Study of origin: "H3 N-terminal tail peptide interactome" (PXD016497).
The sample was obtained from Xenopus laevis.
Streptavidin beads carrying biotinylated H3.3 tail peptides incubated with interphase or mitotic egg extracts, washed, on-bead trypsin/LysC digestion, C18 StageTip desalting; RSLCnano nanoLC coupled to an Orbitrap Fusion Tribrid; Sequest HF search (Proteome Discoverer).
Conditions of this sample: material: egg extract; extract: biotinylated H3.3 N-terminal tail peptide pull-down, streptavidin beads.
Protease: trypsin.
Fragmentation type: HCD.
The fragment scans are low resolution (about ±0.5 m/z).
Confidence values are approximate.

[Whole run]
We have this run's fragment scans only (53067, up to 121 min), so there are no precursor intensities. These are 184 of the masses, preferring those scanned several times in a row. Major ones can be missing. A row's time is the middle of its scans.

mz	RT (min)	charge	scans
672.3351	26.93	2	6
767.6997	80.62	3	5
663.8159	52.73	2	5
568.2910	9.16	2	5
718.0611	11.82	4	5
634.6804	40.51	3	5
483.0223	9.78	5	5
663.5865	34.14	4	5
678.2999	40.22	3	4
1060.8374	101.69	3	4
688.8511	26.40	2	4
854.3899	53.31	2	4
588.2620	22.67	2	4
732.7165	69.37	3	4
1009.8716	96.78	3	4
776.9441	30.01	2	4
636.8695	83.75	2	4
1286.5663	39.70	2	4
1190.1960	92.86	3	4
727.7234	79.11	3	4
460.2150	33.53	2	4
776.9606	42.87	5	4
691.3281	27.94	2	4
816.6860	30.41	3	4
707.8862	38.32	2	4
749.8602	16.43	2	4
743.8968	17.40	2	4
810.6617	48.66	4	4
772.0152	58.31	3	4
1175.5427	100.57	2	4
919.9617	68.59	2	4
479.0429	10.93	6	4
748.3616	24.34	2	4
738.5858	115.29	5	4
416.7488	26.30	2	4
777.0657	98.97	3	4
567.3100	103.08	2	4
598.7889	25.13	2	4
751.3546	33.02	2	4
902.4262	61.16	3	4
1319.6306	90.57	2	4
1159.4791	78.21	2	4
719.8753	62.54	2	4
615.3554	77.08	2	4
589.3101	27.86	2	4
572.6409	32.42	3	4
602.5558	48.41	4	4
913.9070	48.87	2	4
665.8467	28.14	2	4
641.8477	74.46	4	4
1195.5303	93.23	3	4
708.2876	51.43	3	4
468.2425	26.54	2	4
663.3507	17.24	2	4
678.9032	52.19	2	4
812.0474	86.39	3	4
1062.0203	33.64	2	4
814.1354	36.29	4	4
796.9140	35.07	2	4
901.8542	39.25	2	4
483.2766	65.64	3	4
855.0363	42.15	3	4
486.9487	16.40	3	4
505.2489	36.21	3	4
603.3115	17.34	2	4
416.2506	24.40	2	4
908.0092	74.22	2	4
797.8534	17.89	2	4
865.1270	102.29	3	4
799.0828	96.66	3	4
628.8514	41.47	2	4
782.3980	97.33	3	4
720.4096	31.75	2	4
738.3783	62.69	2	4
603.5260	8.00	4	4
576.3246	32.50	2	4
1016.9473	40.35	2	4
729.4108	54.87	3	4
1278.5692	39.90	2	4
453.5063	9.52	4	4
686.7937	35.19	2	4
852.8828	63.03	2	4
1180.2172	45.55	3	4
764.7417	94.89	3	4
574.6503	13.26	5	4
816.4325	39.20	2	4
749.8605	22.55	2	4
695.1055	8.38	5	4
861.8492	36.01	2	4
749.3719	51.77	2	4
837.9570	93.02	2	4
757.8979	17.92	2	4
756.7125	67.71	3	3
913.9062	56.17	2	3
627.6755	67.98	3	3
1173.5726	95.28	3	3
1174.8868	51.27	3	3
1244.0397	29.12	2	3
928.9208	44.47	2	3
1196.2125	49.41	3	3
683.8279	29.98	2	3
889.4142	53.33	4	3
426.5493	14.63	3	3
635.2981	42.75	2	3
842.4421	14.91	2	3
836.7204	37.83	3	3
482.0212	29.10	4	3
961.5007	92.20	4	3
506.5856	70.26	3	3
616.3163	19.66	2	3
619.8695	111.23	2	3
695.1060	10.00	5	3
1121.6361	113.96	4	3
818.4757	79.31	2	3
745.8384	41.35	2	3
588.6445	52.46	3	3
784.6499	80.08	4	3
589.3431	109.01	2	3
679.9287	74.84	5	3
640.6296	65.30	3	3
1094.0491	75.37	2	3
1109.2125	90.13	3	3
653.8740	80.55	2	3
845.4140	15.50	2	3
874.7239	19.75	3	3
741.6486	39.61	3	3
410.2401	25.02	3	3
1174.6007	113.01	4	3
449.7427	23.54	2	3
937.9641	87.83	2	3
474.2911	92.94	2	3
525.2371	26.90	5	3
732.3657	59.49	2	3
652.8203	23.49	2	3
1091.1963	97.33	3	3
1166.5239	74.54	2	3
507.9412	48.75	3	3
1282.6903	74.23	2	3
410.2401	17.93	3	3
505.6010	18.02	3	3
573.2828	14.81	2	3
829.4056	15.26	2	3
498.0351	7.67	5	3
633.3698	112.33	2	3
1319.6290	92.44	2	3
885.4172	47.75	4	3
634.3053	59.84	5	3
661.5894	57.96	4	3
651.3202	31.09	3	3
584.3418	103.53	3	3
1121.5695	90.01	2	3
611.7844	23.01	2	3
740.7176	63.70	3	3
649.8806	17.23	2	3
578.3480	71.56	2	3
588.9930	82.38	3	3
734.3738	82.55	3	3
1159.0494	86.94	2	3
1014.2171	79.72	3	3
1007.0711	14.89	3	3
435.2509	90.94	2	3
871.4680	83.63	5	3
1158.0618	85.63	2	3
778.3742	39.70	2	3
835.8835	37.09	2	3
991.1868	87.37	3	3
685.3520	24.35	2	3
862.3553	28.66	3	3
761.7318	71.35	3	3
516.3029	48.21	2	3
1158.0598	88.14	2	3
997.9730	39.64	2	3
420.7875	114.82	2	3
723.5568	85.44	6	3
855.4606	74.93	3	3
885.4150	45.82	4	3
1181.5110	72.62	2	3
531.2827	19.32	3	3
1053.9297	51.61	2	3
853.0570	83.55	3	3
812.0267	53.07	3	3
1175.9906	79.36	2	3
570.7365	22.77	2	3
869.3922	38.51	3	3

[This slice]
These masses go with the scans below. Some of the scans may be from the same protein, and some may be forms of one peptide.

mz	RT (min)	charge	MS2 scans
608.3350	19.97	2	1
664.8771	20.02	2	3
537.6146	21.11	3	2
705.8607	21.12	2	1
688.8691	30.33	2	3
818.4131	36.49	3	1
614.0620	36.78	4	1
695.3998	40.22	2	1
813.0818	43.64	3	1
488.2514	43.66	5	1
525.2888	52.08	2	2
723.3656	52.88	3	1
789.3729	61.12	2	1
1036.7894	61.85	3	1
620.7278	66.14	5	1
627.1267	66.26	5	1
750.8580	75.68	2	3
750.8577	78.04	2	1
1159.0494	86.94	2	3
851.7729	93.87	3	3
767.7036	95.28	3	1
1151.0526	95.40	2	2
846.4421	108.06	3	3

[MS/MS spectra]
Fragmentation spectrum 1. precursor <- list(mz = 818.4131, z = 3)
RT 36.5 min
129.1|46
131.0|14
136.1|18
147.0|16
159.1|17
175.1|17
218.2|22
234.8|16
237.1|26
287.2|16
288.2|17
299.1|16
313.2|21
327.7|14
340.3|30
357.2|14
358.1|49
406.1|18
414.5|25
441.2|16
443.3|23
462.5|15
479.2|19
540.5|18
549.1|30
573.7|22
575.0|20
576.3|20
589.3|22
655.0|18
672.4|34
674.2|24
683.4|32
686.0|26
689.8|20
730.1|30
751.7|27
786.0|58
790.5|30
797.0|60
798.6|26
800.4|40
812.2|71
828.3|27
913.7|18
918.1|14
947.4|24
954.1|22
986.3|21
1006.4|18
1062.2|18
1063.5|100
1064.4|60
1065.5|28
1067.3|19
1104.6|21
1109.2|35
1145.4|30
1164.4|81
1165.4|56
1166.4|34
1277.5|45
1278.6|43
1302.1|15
Assignment: RLAAESVTFIGPDTHAIHAM(+15.99)GDK - 90%
Fragment annotation: 129.1 -> a1 or y1-H2O, 147.0 -> y1, 313.2 -> a3, 549.1 -> y10++, 573.7 -> b11++, 655.0 -> y12++, 674.2 -> y6, 683.4 -> y13++, 730.1 -> b14++, 798.6 -> b15++, 828.3 -> b8, 913.7 -> y17++

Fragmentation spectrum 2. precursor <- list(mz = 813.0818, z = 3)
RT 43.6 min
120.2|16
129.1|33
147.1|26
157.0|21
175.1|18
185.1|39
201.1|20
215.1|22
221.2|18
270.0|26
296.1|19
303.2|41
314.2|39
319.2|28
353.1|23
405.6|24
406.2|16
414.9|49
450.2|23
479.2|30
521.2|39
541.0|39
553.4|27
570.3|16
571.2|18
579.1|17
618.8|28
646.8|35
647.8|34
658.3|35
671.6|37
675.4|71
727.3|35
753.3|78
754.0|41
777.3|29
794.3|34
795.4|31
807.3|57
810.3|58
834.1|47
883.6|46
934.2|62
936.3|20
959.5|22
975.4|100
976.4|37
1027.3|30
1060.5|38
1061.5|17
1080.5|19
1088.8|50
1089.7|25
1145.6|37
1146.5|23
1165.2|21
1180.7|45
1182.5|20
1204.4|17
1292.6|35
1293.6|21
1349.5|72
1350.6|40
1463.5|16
Against scan 1, this peptide measures about 15.99 Da lighter. Shared peaks include that scan's y1. Shifted by that mass, divided by the ion's charge: scan 1's y6 to 658.3, y12++ to 646.8, y13++ to 675.4.
Assignment: RLAAESVTFIGPDTHAIHAMGDK - 99%
Fragment annotation: 120.2 -> immonium F, 129.1 -> a1 or y1-H2O, 147.1 -> y1, 270.0 -> b2, 319.2 -> y3, 414.9 -> b8++, 450.2 -> y4, 521.2 -> y5, 571.2 -> y16+++, 646.8 -> y12++, 658.3 -> y6, 675.4 -> y13++, 727.3 -> b7, 807.3 -> parent-H2O+++, 810.3 -> b8-H2O, 834.1 -> b16++, 959.5 -> b18++, 975.4 -> b9, 976.4 -> b9 iso1, 1060.5 -> b20++, 1080.5 -> y10, 1088.8 -> b21++, 1145.6 -> b11, 1146.5 -> b11 iso1, 1292.6 -> y12, 1293.6 -> y12 iso1, 1349.5 -> y13, 1350.6 -> y13 iso1

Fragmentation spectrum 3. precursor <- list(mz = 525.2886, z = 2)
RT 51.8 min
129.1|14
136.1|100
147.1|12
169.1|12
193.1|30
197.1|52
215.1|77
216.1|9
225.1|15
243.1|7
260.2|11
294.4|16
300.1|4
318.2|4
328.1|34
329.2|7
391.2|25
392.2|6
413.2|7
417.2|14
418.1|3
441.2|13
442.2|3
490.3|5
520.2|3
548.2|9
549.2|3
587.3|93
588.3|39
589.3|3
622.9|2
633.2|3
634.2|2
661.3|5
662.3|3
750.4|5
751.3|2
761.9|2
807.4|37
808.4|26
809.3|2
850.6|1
Assignment: EIGYPVMIK - 99%
Fragment annotation: 129.1 -> y1-H2O, 136.1 -> immonium Y, 147.1 -> y1, 215.1 -> a2, 225.1 -> b2-H2O, 260.2 -> y2, 294.4 -> y5++, 300.1 -> b3, 391.2 -> y3, 392.2 -> y3 iso1, 490.3 -> y4, 587.3 -> y5, 588.3 -> y5 iso1, 750.4 -> y6, 751.3 -> y6 iso1, 807.4 -> y7

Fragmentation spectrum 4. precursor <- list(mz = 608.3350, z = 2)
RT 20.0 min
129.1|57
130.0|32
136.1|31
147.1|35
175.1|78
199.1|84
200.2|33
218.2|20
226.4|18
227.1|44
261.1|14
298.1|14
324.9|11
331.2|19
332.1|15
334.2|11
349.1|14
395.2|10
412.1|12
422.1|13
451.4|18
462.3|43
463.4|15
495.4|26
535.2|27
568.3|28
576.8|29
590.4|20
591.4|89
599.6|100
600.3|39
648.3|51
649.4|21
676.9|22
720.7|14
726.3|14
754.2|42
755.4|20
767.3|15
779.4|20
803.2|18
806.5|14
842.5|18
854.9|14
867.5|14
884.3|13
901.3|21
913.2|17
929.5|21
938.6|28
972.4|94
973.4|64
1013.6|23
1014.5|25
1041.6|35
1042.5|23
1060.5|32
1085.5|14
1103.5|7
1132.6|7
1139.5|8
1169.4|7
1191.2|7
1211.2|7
Assignment: LIANRGEIACR - 99%
Fragment annotation: 175.1 -> y1, 199.1 -> a2, 227.1 -> b2, 261.1 -> y2-NH3, 298.1 -> b3, 324.9 -> y6++, 331.2 -> y3-H2O, 349.1 -> y3, 395.2 -> b4-NH3, 412.1 -> b4, 462.3 -> y4, 463.4 -> y4 iso1, 495.4 -> y9++, 568.3 -> b5, 591.4 -> y5, 599.6 -> parent-H2O++, 648.3 -> y6, 649.4 -> y6 iso1, 867.5 -> b8, 938.6 -> b9, 972.4 -> y9-NH3, 973.4 -> y9-NH3 iso1, 1013.6 -> a10, 1041.6 -> b10, 1042.5 -> b10 iso1, 1085.5 -> y10-NH3

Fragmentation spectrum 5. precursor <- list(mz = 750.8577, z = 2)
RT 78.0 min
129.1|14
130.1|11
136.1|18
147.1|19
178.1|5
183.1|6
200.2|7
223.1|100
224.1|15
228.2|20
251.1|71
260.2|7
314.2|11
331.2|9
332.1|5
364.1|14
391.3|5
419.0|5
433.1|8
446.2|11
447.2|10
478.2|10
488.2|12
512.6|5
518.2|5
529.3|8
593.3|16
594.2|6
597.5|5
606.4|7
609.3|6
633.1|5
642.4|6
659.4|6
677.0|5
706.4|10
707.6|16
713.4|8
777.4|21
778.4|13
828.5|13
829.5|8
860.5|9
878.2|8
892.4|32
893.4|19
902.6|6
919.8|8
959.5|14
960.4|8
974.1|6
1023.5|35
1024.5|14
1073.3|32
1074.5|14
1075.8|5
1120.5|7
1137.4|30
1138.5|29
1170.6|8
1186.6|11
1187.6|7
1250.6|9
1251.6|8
Assignment: SYLNMDAIM(+15.99)DAIK - 99%
Fragment annotation: 129.1 -> y1-H2O, 136.1 -> immonium Y, 147.1 -> y1, 223.1 -> a2, 251.1 -> b2, 260.2 -> y2, 314.2 -> y3-NH3, 331.2 -> y3, 364.1 -> b3, 446.2 -> y4, 478.2 -> b4, 593.3 -> y5, 594.2 -> y5 iso1, 609.3 -> b5, 706.4 -> y6, 707.6 -> y12++, 777.4 -> y7, 778.4 -> y7 iso1, 892.4 -> y8, 893.4 -> y8 iso1, 1023.5 -> y9, 1024.5 -> y9 iso1, 1120.5 -> y10-NH3, 1137.4 -> y10, 1170.6 -> b10, 1250.6 -> y11, 1251.6 -> y11 iso1

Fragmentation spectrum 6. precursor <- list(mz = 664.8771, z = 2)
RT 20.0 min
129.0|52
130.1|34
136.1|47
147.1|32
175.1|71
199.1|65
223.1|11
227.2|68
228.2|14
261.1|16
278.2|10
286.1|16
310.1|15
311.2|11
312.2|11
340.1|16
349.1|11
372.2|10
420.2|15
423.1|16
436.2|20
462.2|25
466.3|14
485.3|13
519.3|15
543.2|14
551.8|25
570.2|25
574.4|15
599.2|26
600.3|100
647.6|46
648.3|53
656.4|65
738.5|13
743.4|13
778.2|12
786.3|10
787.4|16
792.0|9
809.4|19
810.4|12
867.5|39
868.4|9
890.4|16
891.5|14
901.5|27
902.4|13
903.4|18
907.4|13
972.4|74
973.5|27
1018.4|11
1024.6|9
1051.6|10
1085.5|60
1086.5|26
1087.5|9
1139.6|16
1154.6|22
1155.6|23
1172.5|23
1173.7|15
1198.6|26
Against scan 4, the neutral mass is about 113.08 Da heavier. Shared peaks include scan 4's b2, y1, y3, y4 and y6. Moved by the same mass, divided by the ion's charge: scan 4's b9 to 1051.6 (b10 here), b10 to 1154.6 (b11 here), y9++ to 551.8 (y10++ here).
Assignment: ILIANRGEIACR - 99%
Fragment annotation: 175.1 -> y1, 199.1 -> a2, 227.2 -> b2, 261.1 -> y2-NH3, 278.2 -> y2, 312.2 -> a3, 340.1 -> b3, 349.1 -> y3, 462.2 -> y4, 551.8 -> y10++, 648.3 -> y6, 738.5 -> b7, 787.4 -> y7-NH3, 867.5 -> b8, 868.4 -> b8 iso1, 901.5 -> y8-NH3, 902.4 -> y8-NH3 iso1, 972.4 -> y9-NH3, 973.5 -> y9-NH3 iso1, 1051.6 -> b10, 1085.5 -> y10-NH3, 1086.5 -> y10-NH3 iso1, 1154.6 -> b11, 1198.6 -> y11-NH3

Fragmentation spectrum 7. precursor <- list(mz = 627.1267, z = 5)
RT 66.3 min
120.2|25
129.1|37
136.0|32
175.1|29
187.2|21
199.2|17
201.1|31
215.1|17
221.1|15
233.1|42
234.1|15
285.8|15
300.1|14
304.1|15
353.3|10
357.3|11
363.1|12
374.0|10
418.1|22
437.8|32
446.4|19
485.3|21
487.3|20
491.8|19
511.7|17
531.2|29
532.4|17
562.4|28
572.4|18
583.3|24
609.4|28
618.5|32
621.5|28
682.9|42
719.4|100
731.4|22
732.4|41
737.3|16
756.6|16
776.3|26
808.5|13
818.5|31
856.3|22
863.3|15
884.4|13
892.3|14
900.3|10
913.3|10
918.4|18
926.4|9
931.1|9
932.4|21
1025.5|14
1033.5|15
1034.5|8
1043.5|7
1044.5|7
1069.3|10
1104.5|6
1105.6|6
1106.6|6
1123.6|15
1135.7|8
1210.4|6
Assignment: FIDDPRHIEIQVLADKHGNALW(+31.99)LNER - 85%
Fragment annotation: 175.1 -> y1, 233.1 -> a2, 304.1 -> y2, 418.1 -> y3, 531.2 -> y4, 562.4 -> b9++, 621.5 -> y10++, 682.9 -> b11++, 731.4 -> y5-H2O, 732.4 -> b12++, 863.3 -> b7-H2O, 884.4 -> y15++, 1043.5 -> b18++, 1104.5 -> y9, 1106.6 -> b9-NH3, 1123.6 -> b9, 1135.7 -> b20++

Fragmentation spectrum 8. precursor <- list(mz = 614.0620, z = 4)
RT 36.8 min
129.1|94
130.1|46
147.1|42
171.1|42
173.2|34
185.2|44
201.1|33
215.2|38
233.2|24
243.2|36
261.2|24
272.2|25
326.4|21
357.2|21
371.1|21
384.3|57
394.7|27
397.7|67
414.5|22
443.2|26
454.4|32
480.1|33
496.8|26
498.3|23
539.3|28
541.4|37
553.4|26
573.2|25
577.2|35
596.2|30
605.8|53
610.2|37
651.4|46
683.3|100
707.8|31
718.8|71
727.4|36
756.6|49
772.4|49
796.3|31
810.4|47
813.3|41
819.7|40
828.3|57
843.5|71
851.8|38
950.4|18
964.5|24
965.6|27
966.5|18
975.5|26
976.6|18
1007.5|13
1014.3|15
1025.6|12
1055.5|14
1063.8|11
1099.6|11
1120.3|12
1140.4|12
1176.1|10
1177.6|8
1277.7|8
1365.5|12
The same neutral mass as scan 1, in a different charge state and at about the same time. Recurring here: scan 1's b8, b11++, y1 and y13++.
Assignment: RLAAESVTFIGPDTHAIHAM(+15.99)GDK - 99%
Fragment annotation: 129.1 -> a1 or y1-H2O, 147.1 -> y1, 171.1 -> b3++, 498.3 -> y9++, 541.4 -> b5, 573.2 -> b11++, 683.3 -> y13++, 727.4 -> b7, 810.4 -> b8-H2O, 813.3 -> y15++, 828.3 -> b8, 950.4 -> b18-H2O++ or b18-NH3++, 975.5 -> b9, 976.6 -> b9 iso1, 1365.5 -> y13

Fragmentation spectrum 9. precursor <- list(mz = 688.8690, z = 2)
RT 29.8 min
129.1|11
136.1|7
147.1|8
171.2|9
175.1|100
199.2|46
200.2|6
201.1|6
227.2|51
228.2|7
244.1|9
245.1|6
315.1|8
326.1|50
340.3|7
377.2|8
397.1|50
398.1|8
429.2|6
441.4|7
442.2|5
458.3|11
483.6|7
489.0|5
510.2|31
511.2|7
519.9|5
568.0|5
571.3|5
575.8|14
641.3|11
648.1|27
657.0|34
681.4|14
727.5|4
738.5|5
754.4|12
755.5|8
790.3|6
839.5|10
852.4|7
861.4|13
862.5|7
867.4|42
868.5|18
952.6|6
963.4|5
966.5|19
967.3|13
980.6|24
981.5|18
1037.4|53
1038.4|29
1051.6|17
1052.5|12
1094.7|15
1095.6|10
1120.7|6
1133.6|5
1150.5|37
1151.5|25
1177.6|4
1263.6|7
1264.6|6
Relative to scan 6, this peptide measures about 47.98 Da heavier. Recurring here: that scan's b2, b3, b7, b8, b10 and y1. Shifted by that mass, divided by the ion's charge: scan 6's y2 to 326.1, y3 to 397.1, y4 to 510.2, y10++ to 575.8.
Assignment: ILIANRGEIAC(+47.98)R - 90%
Fragment annotation: 175.1 -> y1, 199.2 -> a2, 227.2 -> b2, 326.1 -> y2, 340.3 -> b3, 397.1 -> y3, 398.1 -> y3 iso1, 483.6 -> y8++, 510.2 -> y4, 511.2 -> y4 iso1, 575.8 -> y10++, 681.4 -> b6, 738.5 -> b7, 839.5 -> a8, 852.4 -> y7, 867.4 -> b8, 868.5 -> b8 iso1, 952.6 -> a9, 963.4 -> b9-NH3, 966.5 -> y8, 967.3 -> y8 iso1, 980.6 -> b9, 981.5 -> b9 iso1, 1037.4 -> y9, 1038.4 -> y9 iso1, 1051.6 -> b10, 1052.5 -> b10 iso1, 1133.6 -> y10-NH3, 1150.5 -> y10, 1151.5 -> y10 iso1, 1263.6 -> y11, 1264.6 -> y11 iso1

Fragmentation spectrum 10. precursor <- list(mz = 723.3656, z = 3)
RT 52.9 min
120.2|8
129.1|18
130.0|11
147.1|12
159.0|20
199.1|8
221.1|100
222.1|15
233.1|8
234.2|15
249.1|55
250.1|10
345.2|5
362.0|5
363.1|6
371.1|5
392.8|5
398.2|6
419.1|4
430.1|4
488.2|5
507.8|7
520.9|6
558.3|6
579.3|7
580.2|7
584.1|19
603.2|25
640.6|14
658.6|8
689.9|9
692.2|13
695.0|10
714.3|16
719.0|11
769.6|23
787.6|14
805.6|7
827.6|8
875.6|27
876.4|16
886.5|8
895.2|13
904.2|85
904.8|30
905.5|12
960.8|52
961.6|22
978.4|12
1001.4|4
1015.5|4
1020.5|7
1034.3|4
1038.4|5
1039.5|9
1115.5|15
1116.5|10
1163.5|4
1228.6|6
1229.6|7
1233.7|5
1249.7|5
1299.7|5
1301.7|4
Assignment: TFIGPDTHAIHAMGDKIESK - 99%
Fragment annotation: 120.2 -> immonium F, 129.1 -> y1-H2O, 147.1 -> y1, 221.1 -> a2, 234.2 -> y2, 249.1 -> b2, 363.1 -> y3, 419.1 -> b4, 488.2 -> a5, 558.3 -> y10++, 584.1 -> y16+++, 603.2 -> a6 or y17+++, 640.6 -> y18+++, 689.9 -> y19+++, 714.3 -> b7-H2O, 719.0 -> y13++, 769.6 -> y14++, 875.6 -> y16++, 904.2 -> y17++, 960.8 -> y18++, 978.4 -> y9, 1115.5 -> y10, 1116.5 -> y10 iso1, 1228.6 -> y11, 1299.7 -> y12

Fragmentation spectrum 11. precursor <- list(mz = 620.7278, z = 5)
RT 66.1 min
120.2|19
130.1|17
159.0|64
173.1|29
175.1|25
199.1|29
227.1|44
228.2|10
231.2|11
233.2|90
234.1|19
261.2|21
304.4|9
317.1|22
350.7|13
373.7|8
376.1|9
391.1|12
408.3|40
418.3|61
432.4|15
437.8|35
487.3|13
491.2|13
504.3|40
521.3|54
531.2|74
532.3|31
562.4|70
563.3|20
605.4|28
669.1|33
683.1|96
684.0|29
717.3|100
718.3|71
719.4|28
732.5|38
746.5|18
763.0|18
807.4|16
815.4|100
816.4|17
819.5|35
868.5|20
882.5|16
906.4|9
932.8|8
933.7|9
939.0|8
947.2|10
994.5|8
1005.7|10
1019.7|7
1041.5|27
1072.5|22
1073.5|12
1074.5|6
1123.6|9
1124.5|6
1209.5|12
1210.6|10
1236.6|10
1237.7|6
Relative to scan 7, the neutral mass is about 31.99 Da lighter. Recurring here: scan 7's b9, b9++, b11++, b12++, y1, y2, y3 and y4. Moved by the same mass, divided by the ion's charge: that scan's y9 to 1072.5, y10++ to 605.4, y15++ to 868.5.
Assignment: FIDDPRHIEIQVLADKHGNALWLNER - 99%
Fragment annotation: 120.2 -> immonium F, 159.0 -> immonium W, 175.1 -> y1, 233.2 -> a2, 261.2 -> b2, 304.4 -> y2, 376.1 -> b3, 418.3 -> y3, 491.2 -> b4, 531.2 -> y4, 532.3 -> y4 iso1, 562.4 -> b9++, 605.4 -> y10++, 683.1 -> b11++, 717.3 -> y5, 732.5 -> b12++, 815.4 -> b14-H2O++, 868.5 -> y15++, 947.2 -> y24+++, 994.5 -> b8, 1005.7 -> b17-H2O++, 1072.5 -> y9, 1073.5 -> y9 iso1, 1123.6 -> b9, 1124.5 -> b9 iso1, 1209.5 -> y10, 1210.6 -> y10 iso1, 1236.6 -> b10, 1237.7 -> b10 iso1

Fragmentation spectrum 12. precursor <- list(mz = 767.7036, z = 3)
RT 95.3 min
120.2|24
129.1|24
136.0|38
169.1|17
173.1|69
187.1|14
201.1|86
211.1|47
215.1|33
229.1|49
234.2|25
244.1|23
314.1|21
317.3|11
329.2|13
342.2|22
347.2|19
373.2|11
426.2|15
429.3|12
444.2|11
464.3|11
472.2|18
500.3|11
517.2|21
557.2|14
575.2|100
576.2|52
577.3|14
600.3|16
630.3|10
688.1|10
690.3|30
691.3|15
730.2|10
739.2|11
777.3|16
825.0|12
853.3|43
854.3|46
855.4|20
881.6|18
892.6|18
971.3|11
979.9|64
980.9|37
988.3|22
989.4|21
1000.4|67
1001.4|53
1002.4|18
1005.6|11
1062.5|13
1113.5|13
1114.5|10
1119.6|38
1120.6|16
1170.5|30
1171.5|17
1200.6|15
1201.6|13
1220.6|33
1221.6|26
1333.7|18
Assignment: VDSGIQEGSDISIFYDPMISK - 99%
Fragment annotation: 129.1 -> y1-H2O, 136.0 -> immonium Y, 187.1 -> a2, 215.1 -> b2, 234.2 -> y2, 329.2 -> y3-H2O, 347.2 -> y3, 444.2 -> a5, 472.2 -> b5, 557.2 -> y5-H2O or y9++, 575.2 -> y5, 600.3 -> b6, 690.3 -> y6, 691.3 -> y6 iso1, 853.3 -> y7, 988.3 -> b10, 1000.4 -> y8, 1001.4 -> y8 iso1, 1113.5 -> y9, 1114.5 -> y9 iso1, 1170.5 -> b12-H2O, 1171.5 -> b12-H2O iso1, 1200.6 -> y10, 1201.6 -> y10 iso1

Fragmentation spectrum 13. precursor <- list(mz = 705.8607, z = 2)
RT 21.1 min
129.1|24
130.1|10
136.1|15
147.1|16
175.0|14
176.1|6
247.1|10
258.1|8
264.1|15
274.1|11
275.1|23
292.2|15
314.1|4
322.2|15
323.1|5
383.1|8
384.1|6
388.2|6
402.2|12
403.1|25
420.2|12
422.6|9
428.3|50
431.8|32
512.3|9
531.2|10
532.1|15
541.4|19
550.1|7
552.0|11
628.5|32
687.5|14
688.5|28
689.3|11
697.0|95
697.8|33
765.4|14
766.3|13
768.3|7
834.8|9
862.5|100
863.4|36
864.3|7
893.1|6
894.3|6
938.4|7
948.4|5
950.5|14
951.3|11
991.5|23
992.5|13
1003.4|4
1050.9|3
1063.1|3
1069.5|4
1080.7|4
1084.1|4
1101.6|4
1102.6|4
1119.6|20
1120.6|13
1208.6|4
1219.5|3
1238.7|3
Assignment: QYQEPHSLPGVR - 99%
Fragment annotation: 136.1 -> immonium Y, 175.0 -> y1, 264.1 -> a2, 274.1 -> b2-H2O or y2, 275.1 -> b2-NH3, 292.2 -> b2, 314.1 -> y3-NH3, 402.2 -> b3-H2O, 403.1 -> b3-NH3, 420.2 -> b3, 428.3 -> y4, 431.8 -> y8++, 531.2 -> b4-H2O, 541.4 -> y5, 628.5 -> y6, 697.0 -> parent-H2O++, 765.4 -> y7 or b6-H2O, 862.5 -> y8, 863.4 -> y8 iso1, 991.5 -> y9, 992.5 -> y9 iso1, 1080.7 -> b9, 1101.6 -> y10-H2O, 1102.6 -> y10-NH3, 1119.6 -> y10 or b10-H2O, 1208.6 -> a11, 1219.5 -> b11-NH3

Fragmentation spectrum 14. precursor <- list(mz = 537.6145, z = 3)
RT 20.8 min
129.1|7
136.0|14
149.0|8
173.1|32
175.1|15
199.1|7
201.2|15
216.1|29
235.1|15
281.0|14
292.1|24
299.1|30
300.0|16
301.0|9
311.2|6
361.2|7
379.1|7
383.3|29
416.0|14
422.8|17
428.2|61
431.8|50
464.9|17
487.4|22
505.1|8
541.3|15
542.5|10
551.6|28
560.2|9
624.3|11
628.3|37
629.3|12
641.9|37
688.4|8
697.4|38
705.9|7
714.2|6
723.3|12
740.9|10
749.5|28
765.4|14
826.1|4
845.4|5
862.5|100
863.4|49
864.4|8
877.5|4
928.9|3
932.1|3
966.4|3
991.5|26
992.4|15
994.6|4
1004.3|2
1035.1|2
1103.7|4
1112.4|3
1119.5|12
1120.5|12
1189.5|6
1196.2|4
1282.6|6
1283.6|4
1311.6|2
Relative to scan 13, this peptide measures about 200.11 Da heavier. The peaks in common include that scan's y1, y4, y5, y6, y8, y8++ and y9.
Assignment: LSQYQEPHSLPGVR - 99%
Fragment annotation: 136.0 -> immonium Y, 173.1 -> a2, 175.1 -> y1, 201.2 -> b2, 311.2 -> b3-H2O, 383.3 -> y7++, 428.2 -> y4, 431.8 -> y8++, 487.4 -> y9-H2O++, 541.3 -> y5, 560.2 -> y10++, 628.3 -> y6, 629.3 -> y6 iso1, 641.9 -> y11++, 705.9 -> y12++, 749.5 -> y13++, 765.4 -> y7, 845.4 -> y8-NH3, 862.5 -> y8, 863.4 -> y8 iso1, 966.4 -> b8-NH3, 991.5 -> y9, 992.4 -> y9 iso1, 1119.5 -> y10, 1282.6 -> y11, 1283.6 -> y11 iso1

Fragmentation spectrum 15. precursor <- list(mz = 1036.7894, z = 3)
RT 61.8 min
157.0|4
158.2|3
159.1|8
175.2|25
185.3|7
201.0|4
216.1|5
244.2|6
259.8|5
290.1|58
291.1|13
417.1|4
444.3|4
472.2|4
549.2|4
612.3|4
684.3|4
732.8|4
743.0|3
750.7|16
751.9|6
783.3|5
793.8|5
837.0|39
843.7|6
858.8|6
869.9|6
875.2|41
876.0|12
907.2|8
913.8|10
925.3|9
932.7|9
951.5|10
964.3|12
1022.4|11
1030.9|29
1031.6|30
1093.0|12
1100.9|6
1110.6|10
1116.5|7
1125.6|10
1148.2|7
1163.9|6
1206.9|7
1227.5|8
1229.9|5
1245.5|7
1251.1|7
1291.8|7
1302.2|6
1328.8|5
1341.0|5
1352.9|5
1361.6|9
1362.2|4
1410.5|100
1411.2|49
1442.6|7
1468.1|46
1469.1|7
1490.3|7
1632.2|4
Assignment: IAWDDEETREGFRFSSQEAASSFGDDR - 99%
Fragment annotation: 159.1 -> immonium W, 175.2 -> y1, 185.3 -> b2, 290.1 -> y2, 444.3 -> y4-H2O, 750.7 -> y20+++, 783.3 -> y7, 793.8 -> y21+++, 837.0 -> y22+++, 875.2 -> y23+++, 907.2 -> y9-H2O, 913.8 -> y24+++, 925.3 -> y9, 932.7 -> y17++, 964.3 -> b16++, 1030.9 -> parent-H2O+++, 1116.5 -> b9, 1125.6 -> y20++, 1206.9 -> b21++, 1227.5 -> b10-H2O, 1245.5 -> b10, 1352.9 -> b24++, 1410.5 -> b25++, 1468.1 -> b26++

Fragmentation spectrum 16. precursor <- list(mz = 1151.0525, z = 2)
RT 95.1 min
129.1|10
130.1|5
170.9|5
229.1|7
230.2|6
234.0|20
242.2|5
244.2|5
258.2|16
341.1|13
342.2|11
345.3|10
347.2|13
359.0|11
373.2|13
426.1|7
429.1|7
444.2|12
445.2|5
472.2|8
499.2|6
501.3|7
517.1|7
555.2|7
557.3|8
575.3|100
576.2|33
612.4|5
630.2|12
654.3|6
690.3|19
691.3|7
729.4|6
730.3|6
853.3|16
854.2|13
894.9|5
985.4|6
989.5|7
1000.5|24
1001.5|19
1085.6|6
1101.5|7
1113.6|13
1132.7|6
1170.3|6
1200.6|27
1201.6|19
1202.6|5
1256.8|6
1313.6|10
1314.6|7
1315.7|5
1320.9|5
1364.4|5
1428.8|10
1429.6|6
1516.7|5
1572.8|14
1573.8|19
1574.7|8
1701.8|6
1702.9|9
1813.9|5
The same neutral mass as scan 12, in a different charge state and at about the same time. The peaks in common include scan 12's y2, y3, y5, y6, y7, y8, y9 and y10.
Assignment: VDSGIQEGSDISIFYDPMISK - 99%
Fragment annotation: 129.1 -> y1-H2O, 234.0 -> y2, 341.1 -> b4-H2O, 347.2 -> y3, 359.0 -> b4, 444.2 -> a5, 472.2 -> b5, 557.3 -> y5-H2O, 575.3 -> y5, 576.2 -> y5 iso1, 690.3 -> y6, 691.3 -> y6 iso1, 729.4 -> b7, 853.3 -> y7, 1000.5 -> y8, 1001.5 -> y8 iso1, 1101.5 -> b11, 1113.6 -> y9, 1200.6 -> y10, 1201.6 -> y10 iso1, 1313.6 -> y11, 1314.6 -> y11 iso1, 1428.8 -> y12, 1429.6 -> y12 iso1, 1572.8 -> y14, 1701.8 -> y15

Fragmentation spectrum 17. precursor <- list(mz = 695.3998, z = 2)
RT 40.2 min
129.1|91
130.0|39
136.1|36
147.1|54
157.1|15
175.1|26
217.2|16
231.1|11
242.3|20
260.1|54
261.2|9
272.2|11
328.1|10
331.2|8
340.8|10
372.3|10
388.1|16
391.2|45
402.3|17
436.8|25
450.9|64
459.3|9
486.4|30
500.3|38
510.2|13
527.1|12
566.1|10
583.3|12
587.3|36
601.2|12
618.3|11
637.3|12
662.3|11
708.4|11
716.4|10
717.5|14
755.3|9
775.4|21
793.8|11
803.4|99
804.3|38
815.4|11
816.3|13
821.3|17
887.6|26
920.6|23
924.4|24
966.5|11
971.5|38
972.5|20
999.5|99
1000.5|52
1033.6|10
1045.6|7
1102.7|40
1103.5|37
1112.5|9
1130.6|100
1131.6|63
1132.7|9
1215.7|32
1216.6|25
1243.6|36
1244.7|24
Against scan 3, this peptide measures about 340.22 Da heavier. Shared peaks include that scan's y1, y2, y3 and y5.
Assignment: IAREIGYPVMIK - 99%
Fragment annotation: 129.1 -> y1-H2O, 136.1 -> immonium Y, 147.1 -> y1, 157.1 -> a2, 260.1 -> y2, 391.2 -> y3, 402.3 -> b7++, 450.9 -> b8++, 500.3 -> b9++, 583.3 -> b5, 587.3 -> y5, 775.4 -> a7, 803.4 -> b7, 804.3 -> b7 iso1, 999.5 -> b9, 1000.5 -> b9 iso1, 1112.5 -> b10-H2O, 1130.6 -> b10, 1131.6 -> b10 iso1, 1243.6 -> b11, 1244.7 -> b11 iso1

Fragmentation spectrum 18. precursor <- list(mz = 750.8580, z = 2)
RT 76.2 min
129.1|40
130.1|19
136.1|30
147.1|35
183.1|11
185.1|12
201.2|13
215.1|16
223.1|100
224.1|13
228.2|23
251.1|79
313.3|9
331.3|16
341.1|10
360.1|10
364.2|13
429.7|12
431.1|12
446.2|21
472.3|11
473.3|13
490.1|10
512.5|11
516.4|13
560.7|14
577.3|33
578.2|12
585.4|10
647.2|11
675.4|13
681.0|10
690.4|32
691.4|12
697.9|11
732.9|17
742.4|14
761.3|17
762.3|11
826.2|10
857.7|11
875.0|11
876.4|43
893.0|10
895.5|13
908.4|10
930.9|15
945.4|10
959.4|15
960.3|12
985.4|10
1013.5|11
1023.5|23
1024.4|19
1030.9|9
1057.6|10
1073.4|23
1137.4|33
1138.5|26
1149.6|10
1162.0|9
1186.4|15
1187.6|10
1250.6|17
The same precursor as scan 5, but 2 min earlier. A modification may sit on another residue here, which would move the fragments between the two sites. Shared peaks include that scan's b2, b3, y1, y3, y4, y9, y10 and y11.
Assignment: SYLNM(+15.99)DAIMDAIK - 99%
Fragment annotation: 129.1 -> y1-H2O, 136.1 -> immonium Y, 147.1 -> y1, 223.1 -> a2, 251.1 -> b2, 331.3 -> y3, 364.2 -> b3, 446.2 -> y4, 512.5 -> y9++, 577.3 -> y5, 578.2 -> y5 iso1, 690.4 -> y6, 691.4 -> y6 iso1, 761.3 -> y7, 876.4 -> y8, 1023.5 -> y9, 1137.4 -> y10, 1138.5 -> y10 iso1, 1250.6 -> y11

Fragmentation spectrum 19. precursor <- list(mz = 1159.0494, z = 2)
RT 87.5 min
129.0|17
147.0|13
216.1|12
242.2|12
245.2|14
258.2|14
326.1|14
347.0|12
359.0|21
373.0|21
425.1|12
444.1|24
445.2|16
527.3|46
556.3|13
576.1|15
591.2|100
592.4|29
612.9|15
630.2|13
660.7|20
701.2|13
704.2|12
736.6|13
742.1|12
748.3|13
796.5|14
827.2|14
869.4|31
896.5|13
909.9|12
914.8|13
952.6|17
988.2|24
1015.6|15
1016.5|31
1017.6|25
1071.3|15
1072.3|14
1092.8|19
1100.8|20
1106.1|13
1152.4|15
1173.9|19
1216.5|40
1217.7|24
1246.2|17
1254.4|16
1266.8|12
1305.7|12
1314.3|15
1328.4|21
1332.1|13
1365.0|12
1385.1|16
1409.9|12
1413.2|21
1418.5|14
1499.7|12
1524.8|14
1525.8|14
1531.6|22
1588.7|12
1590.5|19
Compared with scan 16, this peptide measures about 15.99 Da heavier. Shared peaks include that scan's b4. Shifted by that mass: that scan's y5 to 591.2, y7 to 869.4, y8 to 1016.5, y10 to 1216.5, y14 to 1588.7.
Assignment: VDSGIQEGSDISIFYDPM(+15.99)ISK - 99%
Fragment annotation: 129.0 -> y1-H2O, 147.0 -> y1, 216.1 -> y2-H2O, 359.0 -> b4, 444.1 -> a5, 591.2 -> y5, 592.4 -> y5 iso1, 701.2 -> a7, 869.4 -> y7, 988.2 -> b10, 1016.5 -> y8, 1017.6 -> y8 iso1, 1216.5 -> y10, 1217.7 -> y10 iso1, 1531.6 -> y13, 1588.7 -> y14

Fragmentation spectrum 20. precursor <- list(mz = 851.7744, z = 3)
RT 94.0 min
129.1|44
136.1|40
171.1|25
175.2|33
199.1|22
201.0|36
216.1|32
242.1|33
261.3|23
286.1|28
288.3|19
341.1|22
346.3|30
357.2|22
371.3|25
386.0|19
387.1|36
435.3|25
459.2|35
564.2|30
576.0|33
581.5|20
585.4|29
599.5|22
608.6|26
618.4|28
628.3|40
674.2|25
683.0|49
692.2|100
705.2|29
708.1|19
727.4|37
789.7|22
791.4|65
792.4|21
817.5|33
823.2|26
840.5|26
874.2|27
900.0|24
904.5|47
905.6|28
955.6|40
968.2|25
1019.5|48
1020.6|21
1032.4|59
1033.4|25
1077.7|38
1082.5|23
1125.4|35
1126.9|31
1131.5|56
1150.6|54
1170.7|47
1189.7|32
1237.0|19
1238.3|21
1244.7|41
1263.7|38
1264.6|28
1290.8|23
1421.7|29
Assignment: LQVEHPITECITGLDLVQEM(+15.99)IR - 99%
Fragment annotation: 175.2 -> y1, 242.1 -> b2, 288.3 -> y2, 435.3 -> y3, 564.2 -> y4, 576.0 -> b10++, 683.0 -> b12++, 692.2 -> y5, 791.4 -> y6, 792.4 -> y6 iso1, 817.5 -> b7, 904.5 -> y7, 905.6 -> y7 iso1, 1019.5 -> y8, 1020.6 -> y8 iso1, 1150.6 -> b10, 1189.7 -> y10, 1263.7 -> b11, 1264.6 -> b11 iso1, 1290.8 -> y11, 1421.7 -> b13

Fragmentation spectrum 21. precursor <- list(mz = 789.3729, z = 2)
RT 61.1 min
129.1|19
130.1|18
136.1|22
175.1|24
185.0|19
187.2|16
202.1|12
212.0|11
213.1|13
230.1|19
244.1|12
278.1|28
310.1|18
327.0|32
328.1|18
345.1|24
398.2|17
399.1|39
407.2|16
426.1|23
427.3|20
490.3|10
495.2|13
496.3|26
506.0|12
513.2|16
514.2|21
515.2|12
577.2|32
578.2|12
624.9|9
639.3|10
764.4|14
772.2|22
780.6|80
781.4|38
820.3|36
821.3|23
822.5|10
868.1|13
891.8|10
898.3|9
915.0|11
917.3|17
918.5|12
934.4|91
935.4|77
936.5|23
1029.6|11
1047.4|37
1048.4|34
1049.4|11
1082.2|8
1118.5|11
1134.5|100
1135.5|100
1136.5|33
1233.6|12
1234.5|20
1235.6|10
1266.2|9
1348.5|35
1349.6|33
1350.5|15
Assignment: QTDVSINGWAVECR - 99%
Fragment annotation: 175.1 -> y1, 202.1 -> a2, 212.0 -> b2-H2O, 213.1 -> b2-NH3, 230.1 -> b2, 278.1 -> y2, 327.0 -> b3-H2O, 345.1 -> b3, 407.2 -> y3, 426.1 -> b4-H2O, 506.0 -> y4, 513.2 -> b5-H2O, 514.2 -> b5-NH3, 577.2 -> y5, 578.2 -> y5 iso1, 780.6 -> parent-H2O++, 820.3 -> y7, 821.3 -> y7 iso1, 917.3 -> y8-NH3, 918.5 -> y8-NH3 iso1, 934.4 -> y8, 1047.4 -> y9, 1134.5 -> y10, 1233.6 -> y11, 1348.5 -> y12, 1349.6 -> y12 iso1

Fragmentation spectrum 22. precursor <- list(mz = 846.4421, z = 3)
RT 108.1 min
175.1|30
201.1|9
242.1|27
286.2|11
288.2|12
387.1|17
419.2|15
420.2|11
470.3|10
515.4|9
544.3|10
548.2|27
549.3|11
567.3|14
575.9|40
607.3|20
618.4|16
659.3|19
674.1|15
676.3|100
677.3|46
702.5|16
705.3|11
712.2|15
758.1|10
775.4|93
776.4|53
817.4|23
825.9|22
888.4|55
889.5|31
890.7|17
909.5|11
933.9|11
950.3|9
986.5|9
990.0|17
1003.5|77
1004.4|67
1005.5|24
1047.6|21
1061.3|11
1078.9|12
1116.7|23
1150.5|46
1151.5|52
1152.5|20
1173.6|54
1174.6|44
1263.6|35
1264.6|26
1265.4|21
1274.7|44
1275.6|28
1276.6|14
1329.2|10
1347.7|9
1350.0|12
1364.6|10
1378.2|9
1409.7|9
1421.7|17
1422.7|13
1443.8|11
Compared with scan 20, the neutral mass is about 16.00 Da lighter. The peaks in common include that scan's b2, b7, b10, b10++, b11, b13, y1 and y2. Shifted by that mass: that scan's y3 to 419.2, y4 to 548.2, y5 to 676.3, y6 to 775.4, y7 to 888.4.
Assignment: LQVEHPITECITGLDLVQEMIR - 99%
Fragment annotation: 175.1 -> y1, 242.1 -> b2, 288.2 -> y2, 419.2 -> y3, 470.3 -> b4, 548.2 -> y4, 549.3 -> y4 iso1, 575.9 -> b10++, 607.3 -> b5, 659.3 -> y5-NH3, 676.3 -> y5, 677.3 -> y5 iso1, 702.5 -> b13-H2O++, 775.4 -> y6, 776.4 -> y6 iso1, 817.4 -> b7, 888.4 -> y7, 889.5 -> y7 iso1, 986.5 -> y8-NH3 or b18-H2O++, 1003.5 -> y8, 1047.6 -> b9, 1116.7 -> y9 or b20-H2O++, 1150.5 -> b10, 1173.6 -> y10, 1174.6 -> y10 iso1, 1263.6 -> b11, 1264.6 -> b11 iso1, 1274.7 -> y11, 1275.6 -> y11 iso1, 1364.6 -> b12, 1421.7 -> b13, 1422.7 -> b13 iso1

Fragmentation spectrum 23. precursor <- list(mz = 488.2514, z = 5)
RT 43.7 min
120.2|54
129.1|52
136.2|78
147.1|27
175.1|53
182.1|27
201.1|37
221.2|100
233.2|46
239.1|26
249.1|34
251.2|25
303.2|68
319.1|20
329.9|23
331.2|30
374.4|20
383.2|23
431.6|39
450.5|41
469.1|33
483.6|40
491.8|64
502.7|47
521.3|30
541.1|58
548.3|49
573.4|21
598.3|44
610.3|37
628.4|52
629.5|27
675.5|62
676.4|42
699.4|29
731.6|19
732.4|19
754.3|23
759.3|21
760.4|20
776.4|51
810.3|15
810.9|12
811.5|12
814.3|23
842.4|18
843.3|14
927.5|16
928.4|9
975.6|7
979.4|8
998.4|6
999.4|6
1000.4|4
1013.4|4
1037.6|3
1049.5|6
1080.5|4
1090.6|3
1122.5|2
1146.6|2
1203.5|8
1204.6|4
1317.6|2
The same neutral mass as scan 2, in a different charge state and at about the same time. Shared peaks include that scan's b9, y1, y3, y5, y10 and y13++.
Assignment: RLAAESVTFIGPDTHAIHAMGDK - 99%
Fragment annotation: 120.2 -> immonium F, 129.1 -> a1 or y1-H2O, 147.1 -> y1, 319.1 -> y3, 329.9 -> y6++, 431.6 -> y12+++, 450.5 -> y4 or y13+++, 521.3 -> y5, 541.1 -> y10++ or b5, 573.4 -> b11++, 598.3 -> y11++, 610.3 -> b6-H2O, 628.4 -> b6, 629.5 -> b6 iso1, 675.5 -> y13++, 699.4 -> a7, 731.6 -> y14++, 754.3 -> y7-NH3, 842.4 -> y8, 975.6 -> b9, 979.4 -> y9, 1013.4 -> y19++, 1049.5 -> y20++, 1080.5 -> y10

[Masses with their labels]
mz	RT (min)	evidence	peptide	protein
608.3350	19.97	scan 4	LIANRGEIACR	pcca.L
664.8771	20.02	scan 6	ILIANRGEIACR	pcca.L
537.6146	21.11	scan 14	LSQYQEPHSLPGVR	pcca.L
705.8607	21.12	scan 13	QYQEPHSLPGVR	pcca.L
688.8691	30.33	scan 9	ILIANRGEIAC(+47.98)R	pcca.L
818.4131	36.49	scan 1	RLAAESVTFIGPDTHAIHAM(+15.99)GDK	pcca.L
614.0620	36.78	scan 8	RLAAESVTFIGPDTHAIHAM(+15.99)GDK	pcca.L
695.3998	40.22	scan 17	IAREIGYPVMIK	pcca.L
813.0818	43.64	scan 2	RLAAESVTFIGPDTHAIHAMGDK	pcca.L
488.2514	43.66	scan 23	RLAAESVTFIGPDTHAIHAMGDK	pcca.L
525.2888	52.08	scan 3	EIGYPVMIK	pcca.L
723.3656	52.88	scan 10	TFIGPDTHAIHAMGDKIESK	pcca.L
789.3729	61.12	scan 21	QTDVSINGWAVECR	pcca.L
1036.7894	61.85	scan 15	IAWDDEETREGFRFSSQEAASSFGDDR	pcca.L
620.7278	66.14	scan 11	FIDDPRHIEIQVLADKHGNALWLNER	pcca.L
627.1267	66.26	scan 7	FIDDPRHIEIQVLADKHGNALW(+31.99)LNER	pcca.L
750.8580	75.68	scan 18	SYLNM(+15.99)DAIMDAIK	pcca.L
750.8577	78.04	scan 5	SYLNMDAIM(+15.99)DAIK	pcca.L
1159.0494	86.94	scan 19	VDSGIQEGSDISIFYDPM(+15.99)ISK	pcca.L
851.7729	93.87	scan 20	LQVEHPITECITGLDLVQEM(+15.99)IR	pcca.L
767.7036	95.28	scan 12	VDSGIQEGSDISIFYDPMISK	pcca.L
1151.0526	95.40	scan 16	VDSGIQEGSDISIFYDPMISK	pcca.L
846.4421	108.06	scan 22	LQVEHPITECITGLDLVQEMIR	pcca.L

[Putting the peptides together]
- Scans 1, 2, 3, 4, 5, 6, 7, 8, 9, 10, 11, 12, 13, 14, 15, 16, 17, 18, 19, 20, 21, 22 and 23: 14 peptides of Propionyl-CoA carboxylase alpha chain, mitochondrial (pcca.L, A0A1L8HH71). These scans cover residues 62-73, 116-128, 151-177, 204-215, 227-253, 259-284, 350-371, 382-395 and 413-447 of its 724 residues.